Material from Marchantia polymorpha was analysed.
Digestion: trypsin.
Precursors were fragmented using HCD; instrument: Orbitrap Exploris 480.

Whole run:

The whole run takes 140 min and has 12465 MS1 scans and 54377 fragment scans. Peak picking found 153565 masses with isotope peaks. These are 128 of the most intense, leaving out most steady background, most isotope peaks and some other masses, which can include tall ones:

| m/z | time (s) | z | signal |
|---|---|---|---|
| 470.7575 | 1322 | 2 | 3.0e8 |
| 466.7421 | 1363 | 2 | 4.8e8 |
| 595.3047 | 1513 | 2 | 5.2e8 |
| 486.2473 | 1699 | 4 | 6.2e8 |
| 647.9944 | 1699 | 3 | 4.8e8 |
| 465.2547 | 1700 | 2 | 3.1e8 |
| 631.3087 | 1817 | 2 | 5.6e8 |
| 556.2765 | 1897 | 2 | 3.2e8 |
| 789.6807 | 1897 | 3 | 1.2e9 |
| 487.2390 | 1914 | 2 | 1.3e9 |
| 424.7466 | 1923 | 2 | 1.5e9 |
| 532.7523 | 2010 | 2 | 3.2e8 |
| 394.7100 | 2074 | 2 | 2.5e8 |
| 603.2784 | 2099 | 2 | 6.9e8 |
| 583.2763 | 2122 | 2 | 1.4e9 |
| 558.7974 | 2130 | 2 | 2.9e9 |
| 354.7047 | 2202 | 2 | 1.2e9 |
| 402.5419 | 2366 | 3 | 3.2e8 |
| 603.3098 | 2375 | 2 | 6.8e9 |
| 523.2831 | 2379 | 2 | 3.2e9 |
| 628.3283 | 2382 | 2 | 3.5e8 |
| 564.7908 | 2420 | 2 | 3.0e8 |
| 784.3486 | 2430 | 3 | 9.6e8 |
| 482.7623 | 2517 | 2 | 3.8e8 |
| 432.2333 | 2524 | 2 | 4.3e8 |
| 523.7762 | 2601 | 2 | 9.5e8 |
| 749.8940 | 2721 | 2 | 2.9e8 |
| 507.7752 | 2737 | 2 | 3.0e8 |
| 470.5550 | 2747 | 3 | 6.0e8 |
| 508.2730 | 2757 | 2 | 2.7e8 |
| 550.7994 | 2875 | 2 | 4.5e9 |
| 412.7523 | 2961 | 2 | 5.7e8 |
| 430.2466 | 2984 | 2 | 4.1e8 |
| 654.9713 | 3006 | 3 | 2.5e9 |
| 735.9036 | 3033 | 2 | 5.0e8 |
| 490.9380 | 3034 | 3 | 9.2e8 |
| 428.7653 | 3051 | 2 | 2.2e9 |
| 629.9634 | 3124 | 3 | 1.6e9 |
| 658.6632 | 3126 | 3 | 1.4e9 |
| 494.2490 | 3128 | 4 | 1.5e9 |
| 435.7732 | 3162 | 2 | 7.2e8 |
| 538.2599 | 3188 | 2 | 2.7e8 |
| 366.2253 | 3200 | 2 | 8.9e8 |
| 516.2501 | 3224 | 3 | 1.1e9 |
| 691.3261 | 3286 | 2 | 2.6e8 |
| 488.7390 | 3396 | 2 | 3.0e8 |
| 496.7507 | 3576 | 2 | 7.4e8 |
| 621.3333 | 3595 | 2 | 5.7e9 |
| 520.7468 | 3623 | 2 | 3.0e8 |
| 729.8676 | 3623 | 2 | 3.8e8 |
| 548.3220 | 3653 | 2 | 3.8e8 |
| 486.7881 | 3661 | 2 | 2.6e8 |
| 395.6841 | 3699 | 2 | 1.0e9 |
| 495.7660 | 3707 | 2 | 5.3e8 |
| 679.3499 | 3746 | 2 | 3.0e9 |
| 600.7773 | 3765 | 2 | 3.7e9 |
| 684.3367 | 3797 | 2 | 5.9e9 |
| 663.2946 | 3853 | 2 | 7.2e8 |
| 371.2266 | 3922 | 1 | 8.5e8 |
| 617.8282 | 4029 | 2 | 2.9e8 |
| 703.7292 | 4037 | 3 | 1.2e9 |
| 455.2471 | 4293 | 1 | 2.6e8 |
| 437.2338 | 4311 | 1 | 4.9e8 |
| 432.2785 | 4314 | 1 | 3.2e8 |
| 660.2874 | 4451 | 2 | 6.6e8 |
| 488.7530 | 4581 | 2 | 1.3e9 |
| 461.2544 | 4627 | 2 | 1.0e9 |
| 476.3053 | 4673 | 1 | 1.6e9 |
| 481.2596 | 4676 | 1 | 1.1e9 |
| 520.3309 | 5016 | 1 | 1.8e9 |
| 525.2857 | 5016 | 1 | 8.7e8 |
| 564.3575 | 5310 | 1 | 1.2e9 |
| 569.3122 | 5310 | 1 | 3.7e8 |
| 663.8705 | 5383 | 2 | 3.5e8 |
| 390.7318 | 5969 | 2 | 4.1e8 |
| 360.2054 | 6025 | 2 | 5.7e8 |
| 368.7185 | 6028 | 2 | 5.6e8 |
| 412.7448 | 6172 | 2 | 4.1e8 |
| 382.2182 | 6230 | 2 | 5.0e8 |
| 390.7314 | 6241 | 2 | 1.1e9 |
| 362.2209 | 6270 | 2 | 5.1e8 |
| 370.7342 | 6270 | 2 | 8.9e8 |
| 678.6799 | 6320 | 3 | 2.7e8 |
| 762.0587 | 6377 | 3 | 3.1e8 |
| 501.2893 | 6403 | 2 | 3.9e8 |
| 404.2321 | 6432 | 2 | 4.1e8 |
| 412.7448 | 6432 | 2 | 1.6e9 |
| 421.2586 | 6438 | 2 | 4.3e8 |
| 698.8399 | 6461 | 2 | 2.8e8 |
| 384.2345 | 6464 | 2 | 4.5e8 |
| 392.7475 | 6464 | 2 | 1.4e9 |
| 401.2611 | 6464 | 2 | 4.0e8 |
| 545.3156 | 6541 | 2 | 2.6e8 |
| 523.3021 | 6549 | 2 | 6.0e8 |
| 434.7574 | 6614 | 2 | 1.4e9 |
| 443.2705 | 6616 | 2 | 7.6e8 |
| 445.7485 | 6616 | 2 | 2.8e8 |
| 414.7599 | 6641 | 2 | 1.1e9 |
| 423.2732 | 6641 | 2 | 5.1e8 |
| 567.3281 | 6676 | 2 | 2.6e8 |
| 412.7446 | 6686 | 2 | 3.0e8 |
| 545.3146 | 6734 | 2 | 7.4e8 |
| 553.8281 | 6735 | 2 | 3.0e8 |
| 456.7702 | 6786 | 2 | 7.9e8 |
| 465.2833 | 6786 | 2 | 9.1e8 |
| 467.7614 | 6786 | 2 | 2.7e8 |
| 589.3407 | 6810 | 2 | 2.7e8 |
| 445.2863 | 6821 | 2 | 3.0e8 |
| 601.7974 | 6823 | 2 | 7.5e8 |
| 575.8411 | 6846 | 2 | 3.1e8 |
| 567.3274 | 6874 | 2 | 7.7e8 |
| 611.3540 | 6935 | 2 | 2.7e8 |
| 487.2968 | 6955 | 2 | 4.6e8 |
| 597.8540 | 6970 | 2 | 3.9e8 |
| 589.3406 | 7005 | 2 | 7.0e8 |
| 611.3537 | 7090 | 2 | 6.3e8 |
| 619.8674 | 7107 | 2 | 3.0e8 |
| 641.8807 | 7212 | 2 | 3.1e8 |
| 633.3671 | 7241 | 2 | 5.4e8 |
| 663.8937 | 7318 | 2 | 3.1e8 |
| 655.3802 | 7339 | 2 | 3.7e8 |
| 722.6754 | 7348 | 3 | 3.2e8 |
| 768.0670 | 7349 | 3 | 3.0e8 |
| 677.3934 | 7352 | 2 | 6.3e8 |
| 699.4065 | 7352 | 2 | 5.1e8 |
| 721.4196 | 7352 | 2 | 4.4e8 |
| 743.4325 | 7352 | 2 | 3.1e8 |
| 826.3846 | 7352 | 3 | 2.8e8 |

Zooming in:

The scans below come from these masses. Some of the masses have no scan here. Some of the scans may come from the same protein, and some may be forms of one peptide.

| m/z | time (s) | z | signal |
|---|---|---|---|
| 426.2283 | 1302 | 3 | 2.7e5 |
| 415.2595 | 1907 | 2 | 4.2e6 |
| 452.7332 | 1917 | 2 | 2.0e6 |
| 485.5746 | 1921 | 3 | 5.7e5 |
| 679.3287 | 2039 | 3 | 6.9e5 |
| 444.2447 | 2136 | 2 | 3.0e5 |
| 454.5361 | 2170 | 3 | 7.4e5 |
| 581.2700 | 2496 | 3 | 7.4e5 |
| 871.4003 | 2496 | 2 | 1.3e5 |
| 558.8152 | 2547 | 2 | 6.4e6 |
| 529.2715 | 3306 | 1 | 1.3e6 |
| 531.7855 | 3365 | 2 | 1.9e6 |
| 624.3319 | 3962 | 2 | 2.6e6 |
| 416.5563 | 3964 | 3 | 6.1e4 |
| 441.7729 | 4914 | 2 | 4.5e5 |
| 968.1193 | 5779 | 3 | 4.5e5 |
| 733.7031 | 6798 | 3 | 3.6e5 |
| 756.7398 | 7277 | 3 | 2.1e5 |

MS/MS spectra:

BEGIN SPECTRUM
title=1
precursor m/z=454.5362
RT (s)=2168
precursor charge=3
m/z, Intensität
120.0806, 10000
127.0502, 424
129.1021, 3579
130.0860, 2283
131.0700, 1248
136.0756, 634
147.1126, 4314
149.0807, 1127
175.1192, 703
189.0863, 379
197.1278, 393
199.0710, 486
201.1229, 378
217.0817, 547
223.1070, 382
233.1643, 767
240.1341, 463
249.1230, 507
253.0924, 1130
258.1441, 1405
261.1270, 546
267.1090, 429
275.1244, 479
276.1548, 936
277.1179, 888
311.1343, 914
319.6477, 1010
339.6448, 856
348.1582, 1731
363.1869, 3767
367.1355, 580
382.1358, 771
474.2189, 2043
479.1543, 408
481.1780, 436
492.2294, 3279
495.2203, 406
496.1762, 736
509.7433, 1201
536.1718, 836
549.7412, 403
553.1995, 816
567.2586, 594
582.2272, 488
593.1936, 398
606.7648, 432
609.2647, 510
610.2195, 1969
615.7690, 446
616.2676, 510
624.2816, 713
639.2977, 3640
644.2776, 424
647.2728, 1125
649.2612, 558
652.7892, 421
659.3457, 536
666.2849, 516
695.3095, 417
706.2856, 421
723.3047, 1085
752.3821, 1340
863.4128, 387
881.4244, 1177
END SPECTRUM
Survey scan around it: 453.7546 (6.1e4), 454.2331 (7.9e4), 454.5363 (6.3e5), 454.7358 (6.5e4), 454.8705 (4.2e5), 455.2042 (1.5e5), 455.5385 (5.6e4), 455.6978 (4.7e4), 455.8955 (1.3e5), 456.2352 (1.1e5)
Top hit: GGNDHEIFESEK (99%)
Matched peaks:
147.1126  y1
276.1548  y2
363.1869  y3
492.2294  y4
639.2977  y5
752.3821  y6
881.4244  y7
509.7433  y8++
567.2586  y9++
624.2816  y10++
652.7892  y11++
481.1780  b5
610.2195  b6
723.3047  b7
129.1021  y1-H2O
130.0860  y1-NH3
258.1441  y2-H2O
474.2189  y4-H2O
863.4128  y7-H2O
615.7690  y10-NH3++
644.2776  y11-NH3++
593.1936  b6-NH3
582.2272  a6
695.3095  a7
189.0863  int. ES-CO
199.0710  int. ES-H2O
217.0817  int. ES
249.1230  int. FE-CO
253.0924  int. DH
267.1090  int. HE
277.1179  int. FE
367.1355  int. NDH
382.1358  int. DHE
495.2203  int. DHEI
496.1762  int. NDHE
120.0806  F immonium
616.2676  y10-NH3++ isotope

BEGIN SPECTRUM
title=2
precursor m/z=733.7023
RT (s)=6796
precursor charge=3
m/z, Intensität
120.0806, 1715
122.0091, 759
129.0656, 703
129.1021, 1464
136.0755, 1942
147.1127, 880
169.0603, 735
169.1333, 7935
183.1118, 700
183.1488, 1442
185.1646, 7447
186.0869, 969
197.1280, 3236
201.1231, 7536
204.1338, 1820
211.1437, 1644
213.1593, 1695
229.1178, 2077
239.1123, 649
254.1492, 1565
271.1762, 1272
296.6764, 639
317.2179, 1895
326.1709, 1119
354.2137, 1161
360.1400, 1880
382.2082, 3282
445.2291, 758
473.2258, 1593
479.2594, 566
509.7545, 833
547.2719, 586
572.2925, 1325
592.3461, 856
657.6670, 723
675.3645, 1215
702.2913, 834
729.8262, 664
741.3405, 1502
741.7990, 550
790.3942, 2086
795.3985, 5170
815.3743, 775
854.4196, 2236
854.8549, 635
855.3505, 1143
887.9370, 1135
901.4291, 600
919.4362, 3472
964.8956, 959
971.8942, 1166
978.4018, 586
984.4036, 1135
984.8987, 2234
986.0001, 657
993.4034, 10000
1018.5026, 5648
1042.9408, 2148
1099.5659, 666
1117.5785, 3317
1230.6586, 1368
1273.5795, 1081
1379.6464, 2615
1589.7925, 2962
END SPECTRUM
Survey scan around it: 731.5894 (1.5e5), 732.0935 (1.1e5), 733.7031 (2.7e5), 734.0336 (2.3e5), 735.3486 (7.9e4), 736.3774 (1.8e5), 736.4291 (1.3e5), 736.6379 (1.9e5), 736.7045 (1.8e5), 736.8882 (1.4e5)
Top hit: DLPVGQPLC[+45.9877]IVVEDKDDIGK (99%)
Matched peaks:
147.1127  y1
204.1338  y2
317.2179  y3
547.2719  y5
675.3645  y6
790.3942  y7
919.4362  y8
1018.5026  y9
509.7545  y9++
1117.5785  y10
1230.6586  y11
1379.6464  y12
1589.7925  y14
795.3985  y14++
887.9370  y16++
986.0001  y18++
657.6670  y18+++
229.1178  b2
326.1709  b3
129.1021  y1-H2O
901.4291  y8-H2O
1099.5659  y10-H2O
201.1231  a2
254.1492  int. PVG
360.1400  int. PLC[+45.9877]
382.2082  int. PVGQ
473.2258  int. PLC[+45.9877]I
479.2594  int. PVGQP
572.2925  int. PLC[+45.9877]IV
592.3461  int. PVGQPL

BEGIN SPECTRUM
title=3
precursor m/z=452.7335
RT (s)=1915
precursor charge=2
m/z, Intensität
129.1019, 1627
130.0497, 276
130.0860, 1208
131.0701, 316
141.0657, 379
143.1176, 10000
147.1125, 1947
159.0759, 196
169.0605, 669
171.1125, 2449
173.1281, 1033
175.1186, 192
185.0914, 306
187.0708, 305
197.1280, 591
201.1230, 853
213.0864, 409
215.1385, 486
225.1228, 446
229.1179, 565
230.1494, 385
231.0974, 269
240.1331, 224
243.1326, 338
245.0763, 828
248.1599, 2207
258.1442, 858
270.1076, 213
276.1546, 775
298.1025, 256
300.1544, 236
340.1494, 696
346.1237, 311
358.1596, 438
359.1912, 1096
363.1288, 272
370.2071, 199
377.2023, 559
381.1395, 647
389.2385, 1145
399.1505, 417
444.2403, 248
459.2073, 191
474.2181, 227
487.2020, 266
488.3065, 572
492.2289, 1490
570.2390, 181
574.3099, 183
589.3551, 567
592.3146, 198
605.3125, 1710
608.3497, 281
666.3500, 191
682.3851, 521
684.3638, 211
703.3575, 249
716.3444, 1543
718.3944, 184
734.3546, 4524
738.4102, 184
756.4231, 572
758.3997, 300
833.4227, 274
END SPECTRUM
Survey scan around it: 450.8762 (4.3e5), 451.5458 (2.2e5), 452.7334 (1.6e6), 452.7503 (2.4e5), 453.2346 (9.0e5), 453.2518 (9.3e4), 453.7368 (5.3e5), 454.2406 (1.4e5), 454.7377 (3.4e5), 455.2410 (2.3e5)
Top hit: AVELDETK (98%)
Matched peaks:
147.1125  y1
248.1599  y2
377.2023  y3
492.2289  y4
605.3125  y5
734.3546  y6
833.4227  y7
171.1125  b2
300.1544  b3
129.1019  y1-H2O
130.0860  y1-NH3
230.1494  y2-H2O
359.1912  y3-H2O
474.2181  y4-H2O
716.3444  y6-H2O
143.1176  a2
201.1230  int. VE-CO
213.0864  int. ET-H2O
215.1385  int. EL-CO
225.1228  int. EL-H2O
229.1179  int. VE
231.0974  int. ET
243.1326  int. EL
245.0763  int. DE
340.1494  int. ELD-H2O
346.1237  int. DET
358.1596  int. ELD
459.2073  int. LDET
487.2020  int. ELDE

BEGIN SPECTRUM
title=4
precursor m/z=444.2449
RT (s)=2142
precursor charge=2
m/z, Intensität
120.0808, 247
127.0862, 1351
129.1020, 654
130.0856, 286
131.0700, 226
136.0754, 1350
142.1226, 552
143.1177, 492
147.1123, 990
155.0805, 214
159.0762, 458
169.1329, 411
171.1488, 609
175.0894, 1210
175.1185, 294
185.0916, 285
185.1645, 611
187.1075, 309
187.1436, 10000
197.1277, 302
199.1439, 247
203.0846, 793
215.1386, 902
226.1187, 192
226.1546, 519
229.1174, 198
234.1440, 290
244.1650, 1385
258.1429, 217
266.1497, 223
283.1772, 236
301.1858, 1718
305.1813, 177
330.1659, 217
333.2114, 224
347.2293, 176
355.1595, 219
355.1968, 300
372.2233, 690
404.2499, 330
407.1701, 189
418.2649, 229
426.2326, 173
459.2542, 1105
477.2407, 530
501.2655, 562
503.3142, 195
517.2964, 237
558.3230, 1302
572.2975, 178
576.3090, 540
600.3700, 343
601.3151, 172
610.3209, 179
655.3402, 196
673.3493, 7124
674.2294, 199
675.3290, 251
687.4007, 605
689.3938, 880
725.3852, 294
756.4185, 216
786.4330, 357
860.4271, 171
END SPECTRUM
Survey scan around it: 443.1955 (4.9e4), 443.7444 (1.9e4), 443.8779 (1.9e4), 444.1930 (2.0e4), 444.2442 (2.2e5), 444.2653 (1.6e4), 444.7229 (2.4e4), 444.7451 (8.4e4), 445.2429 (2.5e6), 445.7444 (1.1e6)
Top hit: TIDVSAGPK (99%)
Matched peaks:
147.1123  y1
244.1650  y2
301.1858  y3
372.2233  y4
459.2542  y5
558.3230  y6
673.3493  y7
786.4330  y8
215.1386  b2
330.1659  b3
129.1020  y1-H2O
130.0856  y1-NH3
226.1546  y2-H2O
283.1772  y3-H2O
355.1968  y4-NH3
655.3402  y7-H2O
197.1277  b2-H2O
187.1436  a2
127.0862  int. GP-CO
155.0805  int. GP
159.0762  int. SA
187.1075  int. VS
226.1187  int. AGP
229.1174  int. ID
258.1429  int. VSA

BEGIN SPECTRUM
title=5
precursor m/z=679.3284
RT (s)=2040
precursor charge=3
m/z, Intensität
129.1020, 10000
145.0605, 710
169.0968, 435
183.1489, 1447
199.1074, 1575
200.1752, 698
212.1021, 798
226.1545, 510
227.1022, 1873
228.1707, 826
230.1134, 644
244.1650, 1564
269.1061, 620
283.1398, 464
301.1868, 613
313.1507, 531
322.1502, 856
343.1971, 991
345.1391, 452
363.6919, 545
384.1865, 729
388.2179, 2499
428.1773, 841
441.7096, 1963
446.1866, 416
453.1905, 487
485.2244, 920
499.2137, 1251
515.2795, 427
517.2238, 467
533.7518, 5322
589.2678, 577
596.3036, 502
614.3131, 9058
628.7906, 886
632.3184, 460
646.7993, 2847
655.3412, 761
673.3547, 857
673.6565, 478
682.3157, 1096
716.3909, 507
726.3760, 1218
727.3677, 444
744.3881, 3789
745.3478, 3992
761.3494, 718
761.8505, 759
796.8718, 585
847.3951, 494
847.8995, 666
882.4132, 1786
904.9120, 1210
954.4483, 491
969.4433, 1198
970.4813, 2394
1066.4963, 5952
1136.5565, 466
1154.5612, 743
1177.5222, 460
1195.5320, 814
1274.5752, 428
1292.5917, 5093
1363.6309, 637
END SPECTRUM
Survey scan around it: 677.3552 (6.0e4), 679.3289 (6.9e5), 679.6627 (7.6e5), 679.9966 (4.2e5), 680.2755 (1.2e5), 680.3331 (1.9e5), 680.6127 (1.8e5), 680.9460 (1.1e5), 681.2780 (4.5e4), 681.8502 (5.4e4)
Top hit: KVDTAGTAPEPSHMPESGPK (99%)
Matched peaks:
244.1650  y2
301.1868  y3
388.2179  y4
614.3131  y6
745.3478  y7
882.4132  y8
441.7096  y8++
969.4433  y9
485.2244  y9++
1066.4963  y10
533.7518  y10++
1195.5320  y11
1292.5917  y12
646.7993  y12++
1363.6309  y13
682.3157  y13++
761.3494  y15++
796.8718  y16++
847.3951  y17++
904.9120  y18++
954.4483  y19++
228.1707  b2
343.1971  b3
515.2795  b5
673.3547  b7
744.3881  b8
970.4813  b10
1154.5612  b12
129.1020  y1-H2O
226.1545  y2-H2O
596.3036  y6-H2O
1177.5222  y11-H2O
589.2678  y11-H2O++
1274.5752  y12-H2O
655.3412  b7-H2O
726.3760  b8-H2O
727.3677  b8-NH3
363.6919  b8-H2O++
1136.5565  b12-H2O
200.1752  a2
716.3909  a8
673.6565  precursor-NH3+++
145.0605  int. SG
169.0968  int. AP
199.1074  int. PE-CO
212.1021  int. TAG-H2O
227.1022  int. PE
230.1134  int. TAG
269.1061  int. HM
322.1502  int. PSH
345.1391  int. DTAG
453.1905  int. PSHM
761.8505  y15++ isotope
847.8995  y17++ isotope

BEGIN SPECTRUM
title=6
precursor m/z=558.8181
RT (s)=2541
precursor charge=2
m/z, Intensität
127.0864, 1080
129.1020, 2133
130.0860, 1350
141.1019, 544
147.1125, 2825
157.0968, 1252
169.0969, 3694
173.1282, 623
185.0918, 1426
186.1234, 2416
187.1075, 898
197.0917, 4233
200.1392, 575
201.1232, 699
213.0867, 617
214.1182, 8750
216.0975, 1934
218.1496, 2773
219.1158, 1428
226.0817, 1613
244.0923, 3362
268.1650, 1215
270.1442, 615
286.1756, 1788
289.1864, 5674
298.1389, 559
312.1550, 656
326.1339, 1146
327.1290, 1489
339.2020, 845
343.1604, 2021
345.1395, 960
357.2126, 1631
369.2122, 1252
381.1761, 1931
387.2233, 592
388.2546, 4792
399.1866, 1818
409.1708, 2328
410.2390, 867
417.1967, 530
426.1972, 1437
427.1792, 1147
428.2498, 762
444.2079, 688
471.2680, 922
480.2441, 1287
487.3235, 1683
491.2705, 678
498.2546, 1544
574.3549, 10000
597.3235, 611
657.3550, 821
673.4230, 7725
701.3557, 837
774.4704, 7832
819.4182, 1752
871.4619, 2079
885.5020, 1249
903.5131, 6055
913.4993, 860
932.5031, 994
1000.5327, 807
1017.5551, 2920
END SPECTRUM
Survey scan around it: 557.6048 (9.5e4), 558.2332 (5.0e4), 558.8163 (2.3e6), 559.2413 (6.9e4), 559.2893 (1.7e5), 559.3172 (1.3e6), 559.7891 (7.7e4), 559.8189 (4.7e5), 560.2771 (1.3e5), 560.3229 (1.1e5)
Top hit: VNETVSVVAAK (99%)
Matched peaks:
147.1125  y1
218.1496  y2
289.1864  y3
388.2546  y4
487.3235  y5
574.3549  y6
673.4230  y7
774.4704  y8
903.5131  y9
1017.5551  y10
214.1182  b2
343.1604  b3
444.2079  b4
129.1020  y1-H2O
130.0860  y1-NH3
200.1392  y2-H2O
201.1232  y2-NH3
885.5020  y9-H2O
1000.5327  y10-NH3
197.0917  b2-NH3
326.1339  b3-NH3
426.1972  b4-H2O
427.1792  b4-NH3
186.1234  a2
169.0969  int. VS-H2O
187.1075  int. VS
216.0975  int. NE-CO
226.0817  int. NE-H2O
244.0923  int. NE
268.1650  int. VSV-H2O
286.1756  int. VSV
327.1290  int. NET-H2O
345.1395  int. NET
357.2126  int. SVVA
387.2233  int. TVSV
417.1967  int. ETVS

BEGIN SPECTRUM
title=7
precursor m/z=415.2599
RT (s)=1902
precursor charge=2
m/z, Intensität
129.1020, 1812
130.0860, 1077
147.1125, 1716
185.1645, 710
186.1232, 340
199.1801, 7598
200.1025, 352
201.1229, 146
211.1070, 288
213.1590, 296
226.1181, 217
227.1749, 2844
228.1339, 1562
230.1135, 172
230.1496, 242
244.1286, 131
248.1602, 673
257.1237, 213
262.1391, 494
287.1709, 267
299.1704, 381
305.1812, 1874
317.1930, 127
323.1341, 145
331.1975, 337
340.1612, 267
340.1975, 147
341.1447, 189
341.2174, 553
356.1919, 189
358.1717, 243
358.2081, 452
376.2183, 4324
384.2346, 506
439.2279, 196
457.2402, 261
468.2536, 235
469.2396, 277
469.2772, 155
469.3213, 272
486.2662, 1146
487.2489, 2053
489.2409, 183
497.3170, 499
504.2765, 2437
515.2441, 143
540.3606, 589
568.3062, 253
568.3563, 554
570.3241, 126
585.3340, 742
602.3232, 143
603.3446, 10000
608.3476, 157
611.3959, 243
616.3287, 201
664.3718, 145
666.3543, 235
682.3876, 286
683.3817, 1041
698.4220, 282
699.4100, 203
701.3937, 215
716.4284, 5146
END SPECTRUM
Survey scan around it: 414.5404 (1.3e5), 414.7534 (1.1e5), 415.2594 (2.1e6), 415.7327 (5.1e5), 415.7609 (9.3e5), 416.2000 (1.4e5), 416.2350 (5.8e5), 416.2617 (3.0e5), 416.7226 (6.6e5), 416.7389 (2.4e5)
Top hit: ILVQAGTK (99%)
Matched peaks:
147.1125  y1
248.1602  y2
305.1812  y3
376.2183  y4
504.2765  y5
603.3446  y6
716.4284  y7
227.1749  b2
129.1020  y1-H2O
130.0860  y1-NH3
230.1496  y2-H2O
287.1709  y3-H2O
358.2081  y4-H2O
486.2662  y5-H2O
487.2489  y5-NH3
244.1286  y5-NH3++
585.3340  y6-H2O
698.4220  y7-H2O
199.1801  a2
185.1645  int. LV-CO
200.1025  int. QA
213.1590  int. LV
228.1339  int. VQ
230.1135  int. AGT
257.1237  int. QAG
299.1704  int. VQA
341.2174  int. LVQ
356.1919  int. VQAG
358.1717  int. QAGT

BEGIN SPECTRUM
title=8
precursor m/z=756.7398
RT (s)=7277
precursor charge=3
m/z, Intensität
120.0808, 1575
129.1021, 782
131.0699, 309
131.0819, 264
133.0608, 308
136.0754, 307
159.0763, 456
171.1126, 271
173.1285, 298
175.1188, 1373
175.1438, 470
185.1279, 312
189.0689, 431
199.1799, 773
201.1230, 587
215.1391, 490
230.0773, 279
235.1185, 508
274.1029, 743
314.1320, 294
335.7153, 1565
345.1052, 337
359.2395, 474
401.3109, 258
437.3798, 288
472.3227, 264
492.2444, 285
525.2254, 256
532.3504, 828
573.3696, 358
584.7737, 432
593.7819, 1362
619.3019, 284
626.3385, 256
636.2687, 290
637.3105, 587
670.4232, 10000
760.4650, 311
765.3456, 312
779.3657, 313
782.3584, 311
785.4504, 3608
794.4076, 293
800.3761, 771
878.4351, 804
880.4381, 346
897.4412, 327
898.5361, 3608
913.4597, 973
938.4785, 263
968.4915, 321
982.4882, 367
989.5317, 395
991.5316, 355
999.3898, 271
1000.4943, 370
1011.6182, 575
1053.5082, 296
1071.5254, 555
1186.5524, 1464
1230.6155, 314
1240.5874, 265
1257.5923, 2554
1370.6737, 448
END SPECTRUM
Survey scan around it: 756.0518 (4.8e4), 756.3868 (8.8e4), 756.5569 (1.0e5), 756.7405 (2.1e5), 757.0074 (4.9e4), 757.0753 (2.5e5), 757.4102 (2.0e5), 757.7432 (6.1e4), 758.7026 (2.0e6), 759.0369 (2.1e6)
Top hit: MGTPHLYLSADAILDPTLALR (99%)
Matched peaks:
175.1188  y1
359.2395  y3
472.3227  y4
573.3696  y5
670.4232  y6
335.7153  y6++
785.4504  y7
898.5361  y8
1011.6182  y9
189.0689  b2
637.3105  b6
800.3761  b7
913.4597  b8
1000.4943  b9
1071.5254  b10
1186.5524  b11
593.7819  b11++
1257.5923  b12
1370.6737  b13
619.3019  b6-H2O
782.3584  b7-H2O
982.4882  b9-H2O
1053.5082  b10-H2O
584.7737  b11-H2O++
131.0819  int. GT-CO
159.0763  int. GT
173.1285  int. LS-CO
185.1279  int. AI
201.1230  int. LS
215.1391  int. TL
235.1185  int. PH
274.1029  int. SAD
314.1320  int. DPT
136.0754  Y immonium

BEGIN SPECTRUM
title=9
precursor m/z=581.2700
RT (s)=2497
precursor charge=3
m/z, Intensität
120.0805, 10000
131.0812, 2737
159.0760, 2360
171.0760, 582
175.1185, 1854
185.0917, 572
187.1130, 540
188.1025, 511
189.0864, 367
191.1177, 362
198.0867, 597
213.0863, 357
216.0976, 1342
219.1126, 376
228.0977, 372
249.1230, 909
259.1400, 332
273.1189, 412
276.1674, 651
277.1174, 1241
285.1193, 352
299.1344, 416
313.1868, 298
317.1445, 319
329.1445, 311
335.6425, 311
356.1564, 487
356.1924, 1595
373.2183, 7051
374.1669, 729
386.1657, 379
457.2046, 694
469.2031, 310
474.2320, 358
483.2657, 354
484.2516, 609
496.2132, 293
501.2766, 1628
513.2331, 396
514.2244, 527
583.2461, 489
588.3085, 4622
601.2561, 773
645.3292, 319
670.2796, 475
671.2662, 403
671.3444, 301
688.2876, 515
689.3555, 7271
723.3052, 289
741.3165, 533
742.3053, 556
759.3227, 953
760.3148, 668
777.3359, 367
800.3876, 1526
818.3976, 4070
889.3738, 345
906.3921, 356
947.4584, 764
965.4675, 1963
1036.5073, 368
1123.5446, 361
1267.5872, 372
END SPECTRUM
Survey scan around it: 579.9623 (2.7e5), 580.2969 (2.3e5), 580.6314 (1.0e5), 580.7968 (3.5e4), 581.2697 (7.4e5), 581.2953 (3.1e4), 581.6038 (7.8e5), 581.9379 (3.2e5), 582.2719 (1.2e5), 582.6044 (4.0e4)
Top hit: SANTTGSSAFETSQPTR (99%)
Matched peaks:
175.1185  y1
276.1674  y2
373.2183  y3
187.1130  y3++
501.2766  y4
588.3085  y5
689.3555  y6
818.3976  y7
965.4675  y8
1036.5073  y9
1123.5446  y10
1267.5872  y12
159.0760  b2
273.1189  b3
374.1669  b4
777.3359  b9
259.1400  y2-NH3
356.1924  y3-NH3
483.2657  y4-H2O
484.2516  y4-NH3
671.3444  y6-H2O
800.3876  y7-H2O
947.4584  y8-H2O
474.2320  y8-H2O++
356.1564  b4-H2O
457.2046  b5-H2O
514.2244  b6-H2O
601.2561  b7-H2O
688.2876  b8-H2O
759.3227  b9-H2O
760.3148  b9-NH3
906.3921  b10-H2O
131.0812  a2
171.0760  int. TS-H2O
188.1025  int. NT-CO
189.0864  int. TS
191.1177  int. AF-CO
198.0867  int. NT-H2O
216.0976  int. NT
219.1126  int. AF
249.1230  int. FE-CO
277.1174  int. FE
299.1344  int. NTT-H2O
317.1445  int. NTT
120.0805  F immonium

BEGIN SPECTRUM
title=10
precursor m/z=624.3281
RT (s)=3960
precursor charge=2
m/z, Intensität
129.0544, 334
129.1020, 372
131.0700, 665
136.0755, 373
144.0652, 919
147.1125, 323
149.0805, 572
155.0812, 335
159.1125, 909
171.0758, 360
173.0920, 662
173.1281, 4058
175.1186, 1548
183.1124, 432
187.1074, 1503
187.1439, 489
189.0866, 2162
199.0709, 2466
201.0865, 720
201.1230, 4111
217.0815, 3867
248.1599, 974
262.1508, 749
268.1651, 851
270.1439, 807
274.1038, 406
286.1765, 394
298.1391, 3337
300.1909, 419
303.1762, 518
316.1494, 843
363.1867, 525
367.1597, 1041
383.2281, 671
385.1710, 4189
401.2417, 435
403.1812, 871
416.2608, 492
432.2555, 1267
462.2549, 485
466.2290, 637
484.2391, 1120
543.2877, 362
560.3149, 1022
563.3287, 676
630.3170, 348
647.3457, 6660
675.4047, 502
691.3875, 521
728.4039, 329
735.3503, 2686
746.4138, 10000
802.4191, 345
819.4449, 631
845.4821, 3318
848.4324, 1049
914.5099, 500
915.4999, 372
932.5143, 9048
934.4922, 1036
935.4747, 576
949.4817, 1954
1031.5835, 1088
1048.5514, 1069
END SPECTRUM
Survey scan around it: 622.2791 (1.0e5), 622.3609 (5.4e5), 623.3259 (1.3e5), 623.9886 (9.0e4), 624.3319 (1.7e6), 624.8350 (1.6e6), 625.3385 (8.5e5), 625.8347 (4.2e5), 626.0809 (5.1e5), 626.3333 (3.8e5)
Top hit: DTVSVVSQGLSR (90%)
Matched peaks:
175.1186  y1
262.1508  y2
432.2555  y4
560.3149  y5
647.3457  y6
746.4138  y7
845.4821  y8
932.5143  y9
1031.5835  y10
217.0815  b2
316.1494  b3
403.1812  b4
543.2877  y5-NH3
630.3170  y6-NH3
728.4039  y7-H2O
914.5099  y9-H2O
199.0709  b2-H2O
298.1391  b3-H2O
385.1710  b4-H2O
484.2391  b5-H2O
189.0866  a2
159.1125  int. VS-CO
173.1281  int. TV-CO
183.1124  int. TV-H2O
187.1074  int. VS
201.1230  int. TV
268.1651  int. VSV-H2O
286.1765  int. VSV
Likely co-fragmented peptide: EALDQQFIQR [z=2] - b2 201.0865, y2 303.1762, y3 416.2608, y4 563.3287, y5 691.3875, y6 819.4449

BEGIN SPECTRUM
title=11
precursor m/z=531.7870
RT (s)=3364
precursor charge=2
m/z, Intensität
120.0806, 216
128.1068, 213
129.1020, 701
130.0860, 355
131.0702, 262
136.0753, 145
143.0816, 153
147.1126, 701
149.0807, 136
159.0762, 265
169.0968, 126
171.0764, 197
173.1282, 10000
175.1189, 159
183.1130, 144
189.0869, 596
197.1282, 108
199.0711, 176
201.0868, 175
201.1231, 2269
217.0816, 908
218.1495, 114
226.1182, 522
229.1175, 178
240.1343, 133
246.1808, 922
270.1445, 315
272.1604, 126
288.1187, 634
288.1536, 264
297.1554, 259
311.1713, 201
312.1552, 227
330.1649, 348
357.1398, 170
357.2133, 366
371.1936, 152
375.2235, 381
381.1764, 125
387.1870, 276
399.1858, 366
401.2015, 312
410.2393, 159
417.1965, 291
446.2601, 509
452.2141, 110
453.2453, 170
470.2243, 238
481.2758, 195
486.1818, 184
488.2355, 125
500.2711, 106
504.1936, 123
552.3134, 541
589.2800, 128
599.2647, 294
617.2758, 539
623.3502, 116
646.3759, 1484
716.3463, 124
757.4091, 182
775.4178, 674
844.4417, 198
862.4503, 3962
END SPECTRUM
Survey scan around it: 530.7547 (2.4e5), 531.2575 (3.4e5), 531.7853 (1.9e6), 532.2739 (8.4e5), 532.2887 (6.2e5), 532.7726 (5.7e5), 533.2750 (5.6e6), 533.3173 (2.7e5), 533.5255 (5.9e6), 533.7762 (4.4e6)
Top hit: SLSEISAEVK (99%)
Matched peaks:
147.1126  y1
246.1808  y2
375.2235  y3
446.2601  y4
646.3759  y6
775.4178  y7
862.4503  y8
201.1231  b2
288.1536  b3
417.1965  b4
129.1020  y1-H2O
130.0860  y1-NH3
357.2133  y3-H2O
757.4091  y7-H2O
844.4417  y8-H2O
183.1130  b2-H2O
270.1445  b3-H2O
399.1858  b4-H2O
173.1282  a2
159.0762  int. SA
189.0869  int. SE-CO
199.0711  int. SE-H2O
201.0868  int. AE
217.0816  int. SE
229.1175  int. EV
272.1604  int. ISA
288.1187  int. SAE
312.1552  int. LSE-H2O
330.1649  int. LSE
387.1870  int. SAEV
401.2015  int. EISA

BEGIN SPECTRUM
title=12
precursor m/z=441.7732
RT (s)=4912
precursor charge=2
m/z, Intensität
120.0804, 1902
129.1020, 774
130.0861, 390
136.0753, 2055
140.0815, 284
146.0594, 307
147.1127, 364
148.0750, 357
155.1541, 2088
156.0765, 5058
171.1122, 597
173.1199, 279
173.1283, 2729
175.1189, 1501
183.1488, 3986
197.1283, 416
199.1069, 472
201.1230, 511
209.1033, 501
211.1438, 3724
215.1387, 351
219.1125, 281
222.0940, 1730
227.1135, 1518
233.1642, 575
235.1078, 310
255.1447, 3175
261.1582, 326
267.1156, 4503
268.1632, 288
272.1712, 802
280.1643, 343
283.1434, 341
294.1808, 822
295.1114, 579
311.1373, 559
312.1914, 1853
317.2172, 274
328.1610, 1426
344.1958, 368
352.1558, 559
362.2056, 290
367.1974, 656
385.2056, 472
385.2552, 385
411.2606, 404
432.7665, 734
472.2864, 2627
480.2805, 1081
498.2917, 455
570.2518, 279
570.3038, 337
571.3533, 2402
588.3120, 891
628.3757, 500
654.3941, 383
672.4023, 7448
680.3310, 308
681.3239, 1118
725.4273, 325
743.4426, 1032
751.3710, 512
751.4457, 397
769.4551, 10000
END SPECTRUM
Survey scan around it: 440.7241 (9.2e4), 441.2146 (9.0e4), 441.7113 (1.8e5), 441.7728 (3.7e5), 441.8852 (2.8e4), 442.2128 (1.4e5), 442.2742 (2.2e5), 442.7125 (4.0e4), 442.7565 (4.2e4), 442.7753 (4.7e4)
Top hit: LPTVSPLR (90%); LPTVSLPR (5%)
The peaks leave doubt about the order of one residue pair.
Matched peaks under the best match:
175.1189  y1
385.2552  y3
472.2864  y4
571.3533  y5
672.4023  y6
769.4551  y7
211.1438  b2
312.1914  b3
411.2606  b4
498.2917  b5
654.3941  y6-H2O
751.4457  y7-H2O
294.1808  b3-H2O
480.2805  b5-H2O
183.1488  a2
432.7665  precursor-H2O++
171.1122  int. PT-CO
173.1283  int. TV-CO
199.1069  int. PT
201.1230  int. TV
385.2056  int. PTVS

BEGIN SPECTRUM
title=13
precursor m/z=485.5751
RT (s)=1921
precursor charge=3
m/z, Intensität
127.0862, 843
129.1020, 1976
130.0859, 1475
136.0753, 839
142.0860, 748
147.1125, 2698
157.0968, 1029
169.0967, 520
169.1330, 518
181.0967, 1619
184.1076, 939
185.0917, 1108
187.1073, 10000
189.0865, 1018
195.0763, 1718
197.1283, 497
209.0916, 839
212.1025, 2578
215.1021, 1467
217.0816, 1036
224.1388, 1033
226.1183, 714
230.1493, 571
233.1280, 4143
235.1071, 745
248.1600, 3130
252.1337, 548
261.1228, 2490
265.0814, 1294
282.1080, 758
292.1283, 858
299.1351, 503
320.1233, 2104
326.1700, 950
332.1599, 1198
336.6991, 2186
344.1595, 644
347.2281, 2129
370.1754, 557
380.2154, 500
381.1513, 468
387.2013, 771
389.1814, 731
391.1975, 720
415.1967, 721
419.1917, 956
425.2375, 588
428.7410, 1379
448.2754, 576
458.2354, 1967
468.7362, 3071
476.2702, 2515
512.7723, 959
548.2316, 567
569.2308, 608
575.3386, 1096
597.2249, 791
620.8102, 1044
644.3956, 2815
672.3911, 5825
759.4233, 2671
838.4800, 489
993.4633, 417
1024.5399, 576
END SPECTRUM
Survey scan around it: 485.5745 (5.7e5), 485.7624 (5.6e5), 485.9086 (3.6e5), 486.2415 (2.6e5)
Top hit: DVSEGEGHPVTVTK (99%)
Matched peaks:
147.1125  y1
248.1600  y2
347.2281  y3
448.2754  y4
644.3956  y6
838.4800  y8
1024.5399  y10
512.7723  y10++
620.8102  y12++
215.1021  b2
129.1020  y1-H2O
130.0859  y1-NH3
230.1493  y2-H2O
187.1073  a2
381.1513  int. GEGH
Likely co-fragmented peptide: NPSPVEVTK [z=2] - b2 212.1025, b3 299.1351, y4 476.2702, y5 575.3386, y6 672.3911, y7 759.4233

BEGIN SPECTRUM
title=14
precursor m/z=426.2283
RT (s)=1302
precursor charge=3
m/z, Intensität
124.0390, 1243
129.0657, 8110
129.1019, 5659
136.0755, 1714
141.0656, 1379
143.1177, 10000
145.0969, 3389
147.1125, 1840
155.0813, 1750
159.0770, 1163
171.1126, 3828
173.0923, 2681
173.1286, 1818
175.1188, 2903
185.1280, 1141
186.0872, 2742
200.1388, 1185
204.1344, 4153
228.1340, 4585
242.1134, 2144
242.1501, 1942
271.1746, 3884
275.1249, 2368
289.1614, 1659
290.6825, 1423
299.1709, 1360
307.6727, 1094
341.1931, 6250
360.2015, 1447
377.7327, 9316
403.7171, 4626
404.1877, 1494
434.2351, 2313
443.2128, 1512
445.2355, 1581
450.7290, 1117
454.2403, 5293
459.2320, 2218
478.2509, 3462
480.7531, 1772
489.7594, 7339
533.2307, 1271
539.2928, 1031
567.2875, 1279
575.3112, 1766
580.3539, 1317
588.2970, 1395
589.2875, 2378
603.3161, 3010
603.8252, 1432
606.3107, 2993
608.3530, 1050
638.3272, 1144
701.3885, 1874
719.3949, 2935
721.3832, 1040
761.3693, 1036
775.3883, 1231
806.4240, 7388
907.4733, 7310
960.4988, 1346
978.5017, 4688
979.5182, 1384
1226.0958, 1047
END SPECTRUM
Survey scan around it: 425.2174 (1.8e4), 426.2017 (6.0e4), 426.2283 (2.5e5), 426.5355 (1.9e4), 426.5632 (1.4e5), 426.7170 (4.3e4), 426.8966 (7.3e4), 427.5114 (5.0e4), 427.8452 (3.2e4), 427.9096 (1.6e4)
Top hit: AGGIATSIQHHGK (99%)
Matched peaks:
147.1125  y1
204.1344  y2
341.1931  y3
478.2509  y4
606.3107  y5
719.3949  y6
360.2015  y6++
806.4240  y7
403.7171  y7++
907.4733  y8
454.2403  y8++
978.5017  y9
489.7594  y9++
603.3161  y12++
129.0657  b2
186.0872  b3
299.1709  b4
129.1019  y1-H2O
589.2875  y5-NH3
445.2355  y8-H2O++
960.4988  y9-H2O
480.7531  y9-H2O++
271.1746  a4
143.1177  int. GI-CO
145.0969  int. AT-CO
155.0813  int. AT-H2O
171.1126  int. GI
173.0923  int. AT
185.1280  int. IA
228.1340  int. GGI
242.1501  int. IQ
275.1249  int. HH

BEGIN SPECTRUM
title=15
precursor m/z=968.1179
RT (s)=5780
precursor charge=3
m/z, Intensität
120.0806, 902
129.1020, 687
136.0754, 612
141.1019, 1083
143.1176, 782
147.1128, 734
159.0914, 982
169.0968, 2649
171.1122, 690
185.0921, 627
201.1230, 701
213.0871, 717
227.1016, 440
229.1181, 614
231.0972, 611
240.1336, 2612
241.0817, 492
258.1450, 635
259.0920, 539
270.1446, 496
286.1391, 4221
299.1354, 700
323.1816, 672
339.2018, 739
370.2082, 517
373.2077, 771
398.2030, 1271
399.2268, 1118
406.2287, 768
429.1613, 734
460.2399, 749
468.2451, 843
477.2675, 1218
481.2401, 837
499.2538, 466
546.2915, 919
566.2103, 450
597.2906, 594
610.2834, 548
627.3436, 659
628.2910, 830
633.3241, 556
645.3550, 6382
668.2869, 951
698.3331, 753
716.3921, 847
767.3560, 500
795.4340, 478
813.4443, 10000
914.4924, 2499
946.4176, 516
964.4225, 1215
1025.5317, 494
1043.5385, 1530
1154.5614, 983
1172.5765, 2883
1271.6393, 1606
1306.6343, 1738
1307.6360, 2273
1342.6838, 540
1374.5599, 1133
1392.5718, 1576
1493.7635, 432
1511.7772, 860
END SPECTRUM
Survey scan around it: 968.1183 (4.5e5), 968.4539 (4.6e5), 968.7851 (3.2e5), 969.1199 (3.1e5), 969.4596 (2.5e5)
Top hit: DGILFSDDTPDSEPAAVEETPAPAAGTTK (99%)
Matched peaks:
147.1128  y1
406.2287  y4
477.2675  y5
645.3550  y7
323.1816  y7++
716.3921  y8
813.4443  y9
914.4924  y10
1043.5385  y11
1172.5765  y12
1271.6393  y13
1342.6838  y14
286.1391  b3
399.2268  b4
546.2915  b5
633.3241  b6
964.4225  b9
1392.5718  b13
129.1020  y1-H2O
460.2399  y5-NH3
627.3436  y7-H2O
795.4340  y9-H2O
1025.5317  y11-H2O
1154.5614  y12-H2O
946.4176  b9-H2O
1374.5599  b13-H2O
258.1450  a3
141.1019  int. PA-CO
143.1176  int. GI-CO
169.0968  int. PA
171.1122  int. GI
185.0921  int. PD-CO
201.1230  int. VE-CO
213.0871  int. PD
227.1016  int. EP
229.1181  int. VE
231.0972  int. ET
240.1336  int. PAA
241.0817  int. EE-H2O
259.0920  int. EE
270.1446  int. TPA
339.2018  int. PAAV
398.2030  int. PAAGT
429.1613  int. DDTP
468.2451  int. PAAVE
499.2538  int. PAAGTT
597.2906  int. PAAVEE
120.0806  F immonium

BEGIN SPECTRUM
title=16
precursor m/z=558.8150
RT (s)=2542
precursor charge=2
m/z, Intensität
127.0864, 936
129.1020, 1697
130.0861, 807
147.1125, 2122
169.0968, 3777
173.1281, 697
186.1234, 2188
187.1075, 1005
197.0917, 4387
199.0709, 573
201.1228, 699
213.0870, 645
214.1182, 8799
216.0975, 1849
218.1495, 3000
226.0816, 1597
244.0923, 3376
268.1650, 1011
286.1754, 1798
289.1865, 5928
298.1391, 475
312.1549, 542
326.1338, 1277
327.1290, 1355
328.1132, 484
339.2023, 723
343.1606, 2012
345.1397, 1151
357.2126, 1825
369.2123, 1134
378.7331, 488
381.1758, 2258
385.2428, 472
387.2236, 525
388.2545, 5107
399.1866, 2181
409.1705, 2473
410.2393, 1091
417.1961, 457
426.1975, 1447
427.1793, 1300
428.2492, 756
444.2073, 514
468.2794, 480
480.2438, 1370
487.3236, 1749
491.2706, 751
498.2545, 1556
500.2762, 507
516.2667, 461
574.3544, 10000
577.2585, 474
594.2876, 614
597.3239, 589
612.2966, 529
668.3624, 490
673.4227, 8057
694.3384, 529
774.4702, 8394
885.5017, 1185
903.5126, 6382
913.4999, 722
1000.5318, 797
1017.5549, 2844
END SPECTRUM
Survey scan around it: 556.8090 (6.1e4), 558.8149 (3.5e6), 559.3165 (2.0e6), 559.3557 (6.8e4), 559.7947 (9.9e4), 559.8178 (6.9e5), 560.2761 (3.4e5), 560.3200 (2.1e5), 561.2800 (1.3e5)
The same precursor as scan 6 and at about the same time. Recurring here: scan 6's y3, y4, y5, y6, y7, y8, y9 and y10.
Top hit: VNETVSVVAAK (99%)
Matched peaks:
147.1125  y1
218.1495  y2
289.1865  y3
388.2545  y4
487.3236  y5
574.3544  y6
673.4227  y7
774.4702  y8
903.5126  y9
1017.5549  y10
214.1182  b2
343.1606  b3
444.2073  b4
129.1020  y1-H2O
130.0861  y1-NH3
201.1228  y2-NH3
378.7331  y8-H2O++
885.5017  y9-H2O
1000.5318  y10-NH3
500.2762  y10-H2O++
197.0917  b2-NH3
326.1338  b3-NH3
426.1975  b4-H2O
427.1793  b4-NH3
612.2966  b6-H2O
186.1234  a2
169.0968  int. VS-H2O
187.1075  int. VS
216.0975  int. NE-CO
226.0816  int. NE-H2O
244.0923  int. NE
268.1650  int. VSV-H2O
286.1754  int. VSV
327.1290  int. NET-H2O
345.1397  int. NET
357.2126  int. SVVA
385.2428  int. VSVV
387.2236  int. TVSV
417.1961  int. ETVS

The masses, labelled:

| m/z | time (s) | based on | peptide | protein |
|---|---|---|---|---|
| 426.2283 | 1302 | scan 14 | AGGIATSIQHHGK | MGS-like domain-containing protein (A0A176VTH2) |
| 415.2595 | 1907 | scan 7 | ILVQAGTK | Dihydrolipoamide acetyltransferase component of pyruvate dehydrogenase complex (A0A176VKM5) |
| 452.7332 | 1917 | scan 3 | AVELDETK | RRM domain-containing protein (A0A176WTC8) |
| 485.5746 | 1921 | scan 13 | DVSEGEGHPVTVTK | Dihydrolipoamide acetyltransferase component of pyruvate dehydrogenase complex (A0A176VKM5) |
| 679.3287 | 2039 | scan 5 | KVDTAGTAPEPSHMPESGPK | Dihydrolipoamide acetyltransferase component of pyruvate dehydrogenase complex (A0A176VKM5) |
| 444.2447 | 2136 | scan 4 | TIDVSAGPK | MGS-like domain-containing protein (A0A176VTH2) |
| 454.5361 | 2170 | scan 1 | GGNDHEIFESEK | Phosphomannomutase (A0AAF6B146) |
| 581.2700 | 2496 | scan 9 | SANTTGSSAFETSQPTR | Arf-GAP domain-containing protein (A0A176VFM5) |
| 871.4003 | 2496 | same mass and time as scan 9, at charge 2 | SANTTGSSAFETSQPTR | Arf-GAP domain-containing protein (A0A176VFM5) |
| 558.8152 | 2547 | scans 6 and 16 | VNETVSVVAAK | Arf-GAP domain-containing protein (A0A176VFM5) |
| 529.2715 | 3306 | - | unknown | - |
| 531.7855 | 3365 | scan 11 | SLSEISAEVK | Dihydrolipoamide acetyltransferase component of pyruvate dehydrogenase complex (A0A176VKM5) |
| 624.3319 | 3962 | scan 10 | DTVSVVSQGLSR | Arf-GAP domain-containing protein (A0A176VFM5) |
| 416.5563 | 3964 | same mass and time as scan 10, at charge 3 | DTVSVVSQGLSR | Arf-GAP domain-containing protein (A0A176VFM5) |
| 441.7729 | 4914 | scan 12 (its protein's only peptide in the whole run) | LPTVSPLR | Uncharacterized protein (A0A2R6XIP5) (rests on one peptide) |
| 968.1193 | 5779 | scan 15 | DGILFSDDTPDSEPAAVEETPAPAAGTTK | RRM domain-containing protein (A0A176WTC8) |
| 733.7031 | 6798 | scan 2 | DLPVGQPLC[+45.9877]IVVEDKDDIGK | Dihydrolipoamide acetyltransferase component of pyruvate dehydrogenase complex (A0A176VKM5) |
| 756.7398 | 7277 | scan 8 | MGTPHLYLSADAILDPTLALR | Dihydrolipoamide acetyltransferase component of pyruvate dehydrogenase complex (A0A176VKM5) |

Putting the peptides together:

- Scans 2, 5, 7, 8, 11 and 13: 6 peptides of Dihydrolipoamide acetyltransferase component of pyruvate dehydrogenase complex (AXG93_3256s1060, A0A176VKM5). These scans cover residues 649-668, 766-773, 815-834, 928-948, 1020-1029 and 1136-1149 of its 1185 residues.
- Scans 3 and 15: 2 peptides of RRM domain-containing protein (AXG93_4225s1560, A0A176WTC8). These scans cover residues 74-110 of its 332 residues.
- Scans 4 and 14: 2 peptides of MGS-like domain-containing protein (AXG93_961s1090, A0A176VTH2). These scans cover residues 85-93 and 332-344 of its 670 residues.
- Scans 6, 9, 10 and 16: 3 peptides of Arf-GAP domain-containing protein (AXG93_411s1150, A0A176VFM5). These scans cover residues 276-287, 323-333 and 433-449 of its 522 residues.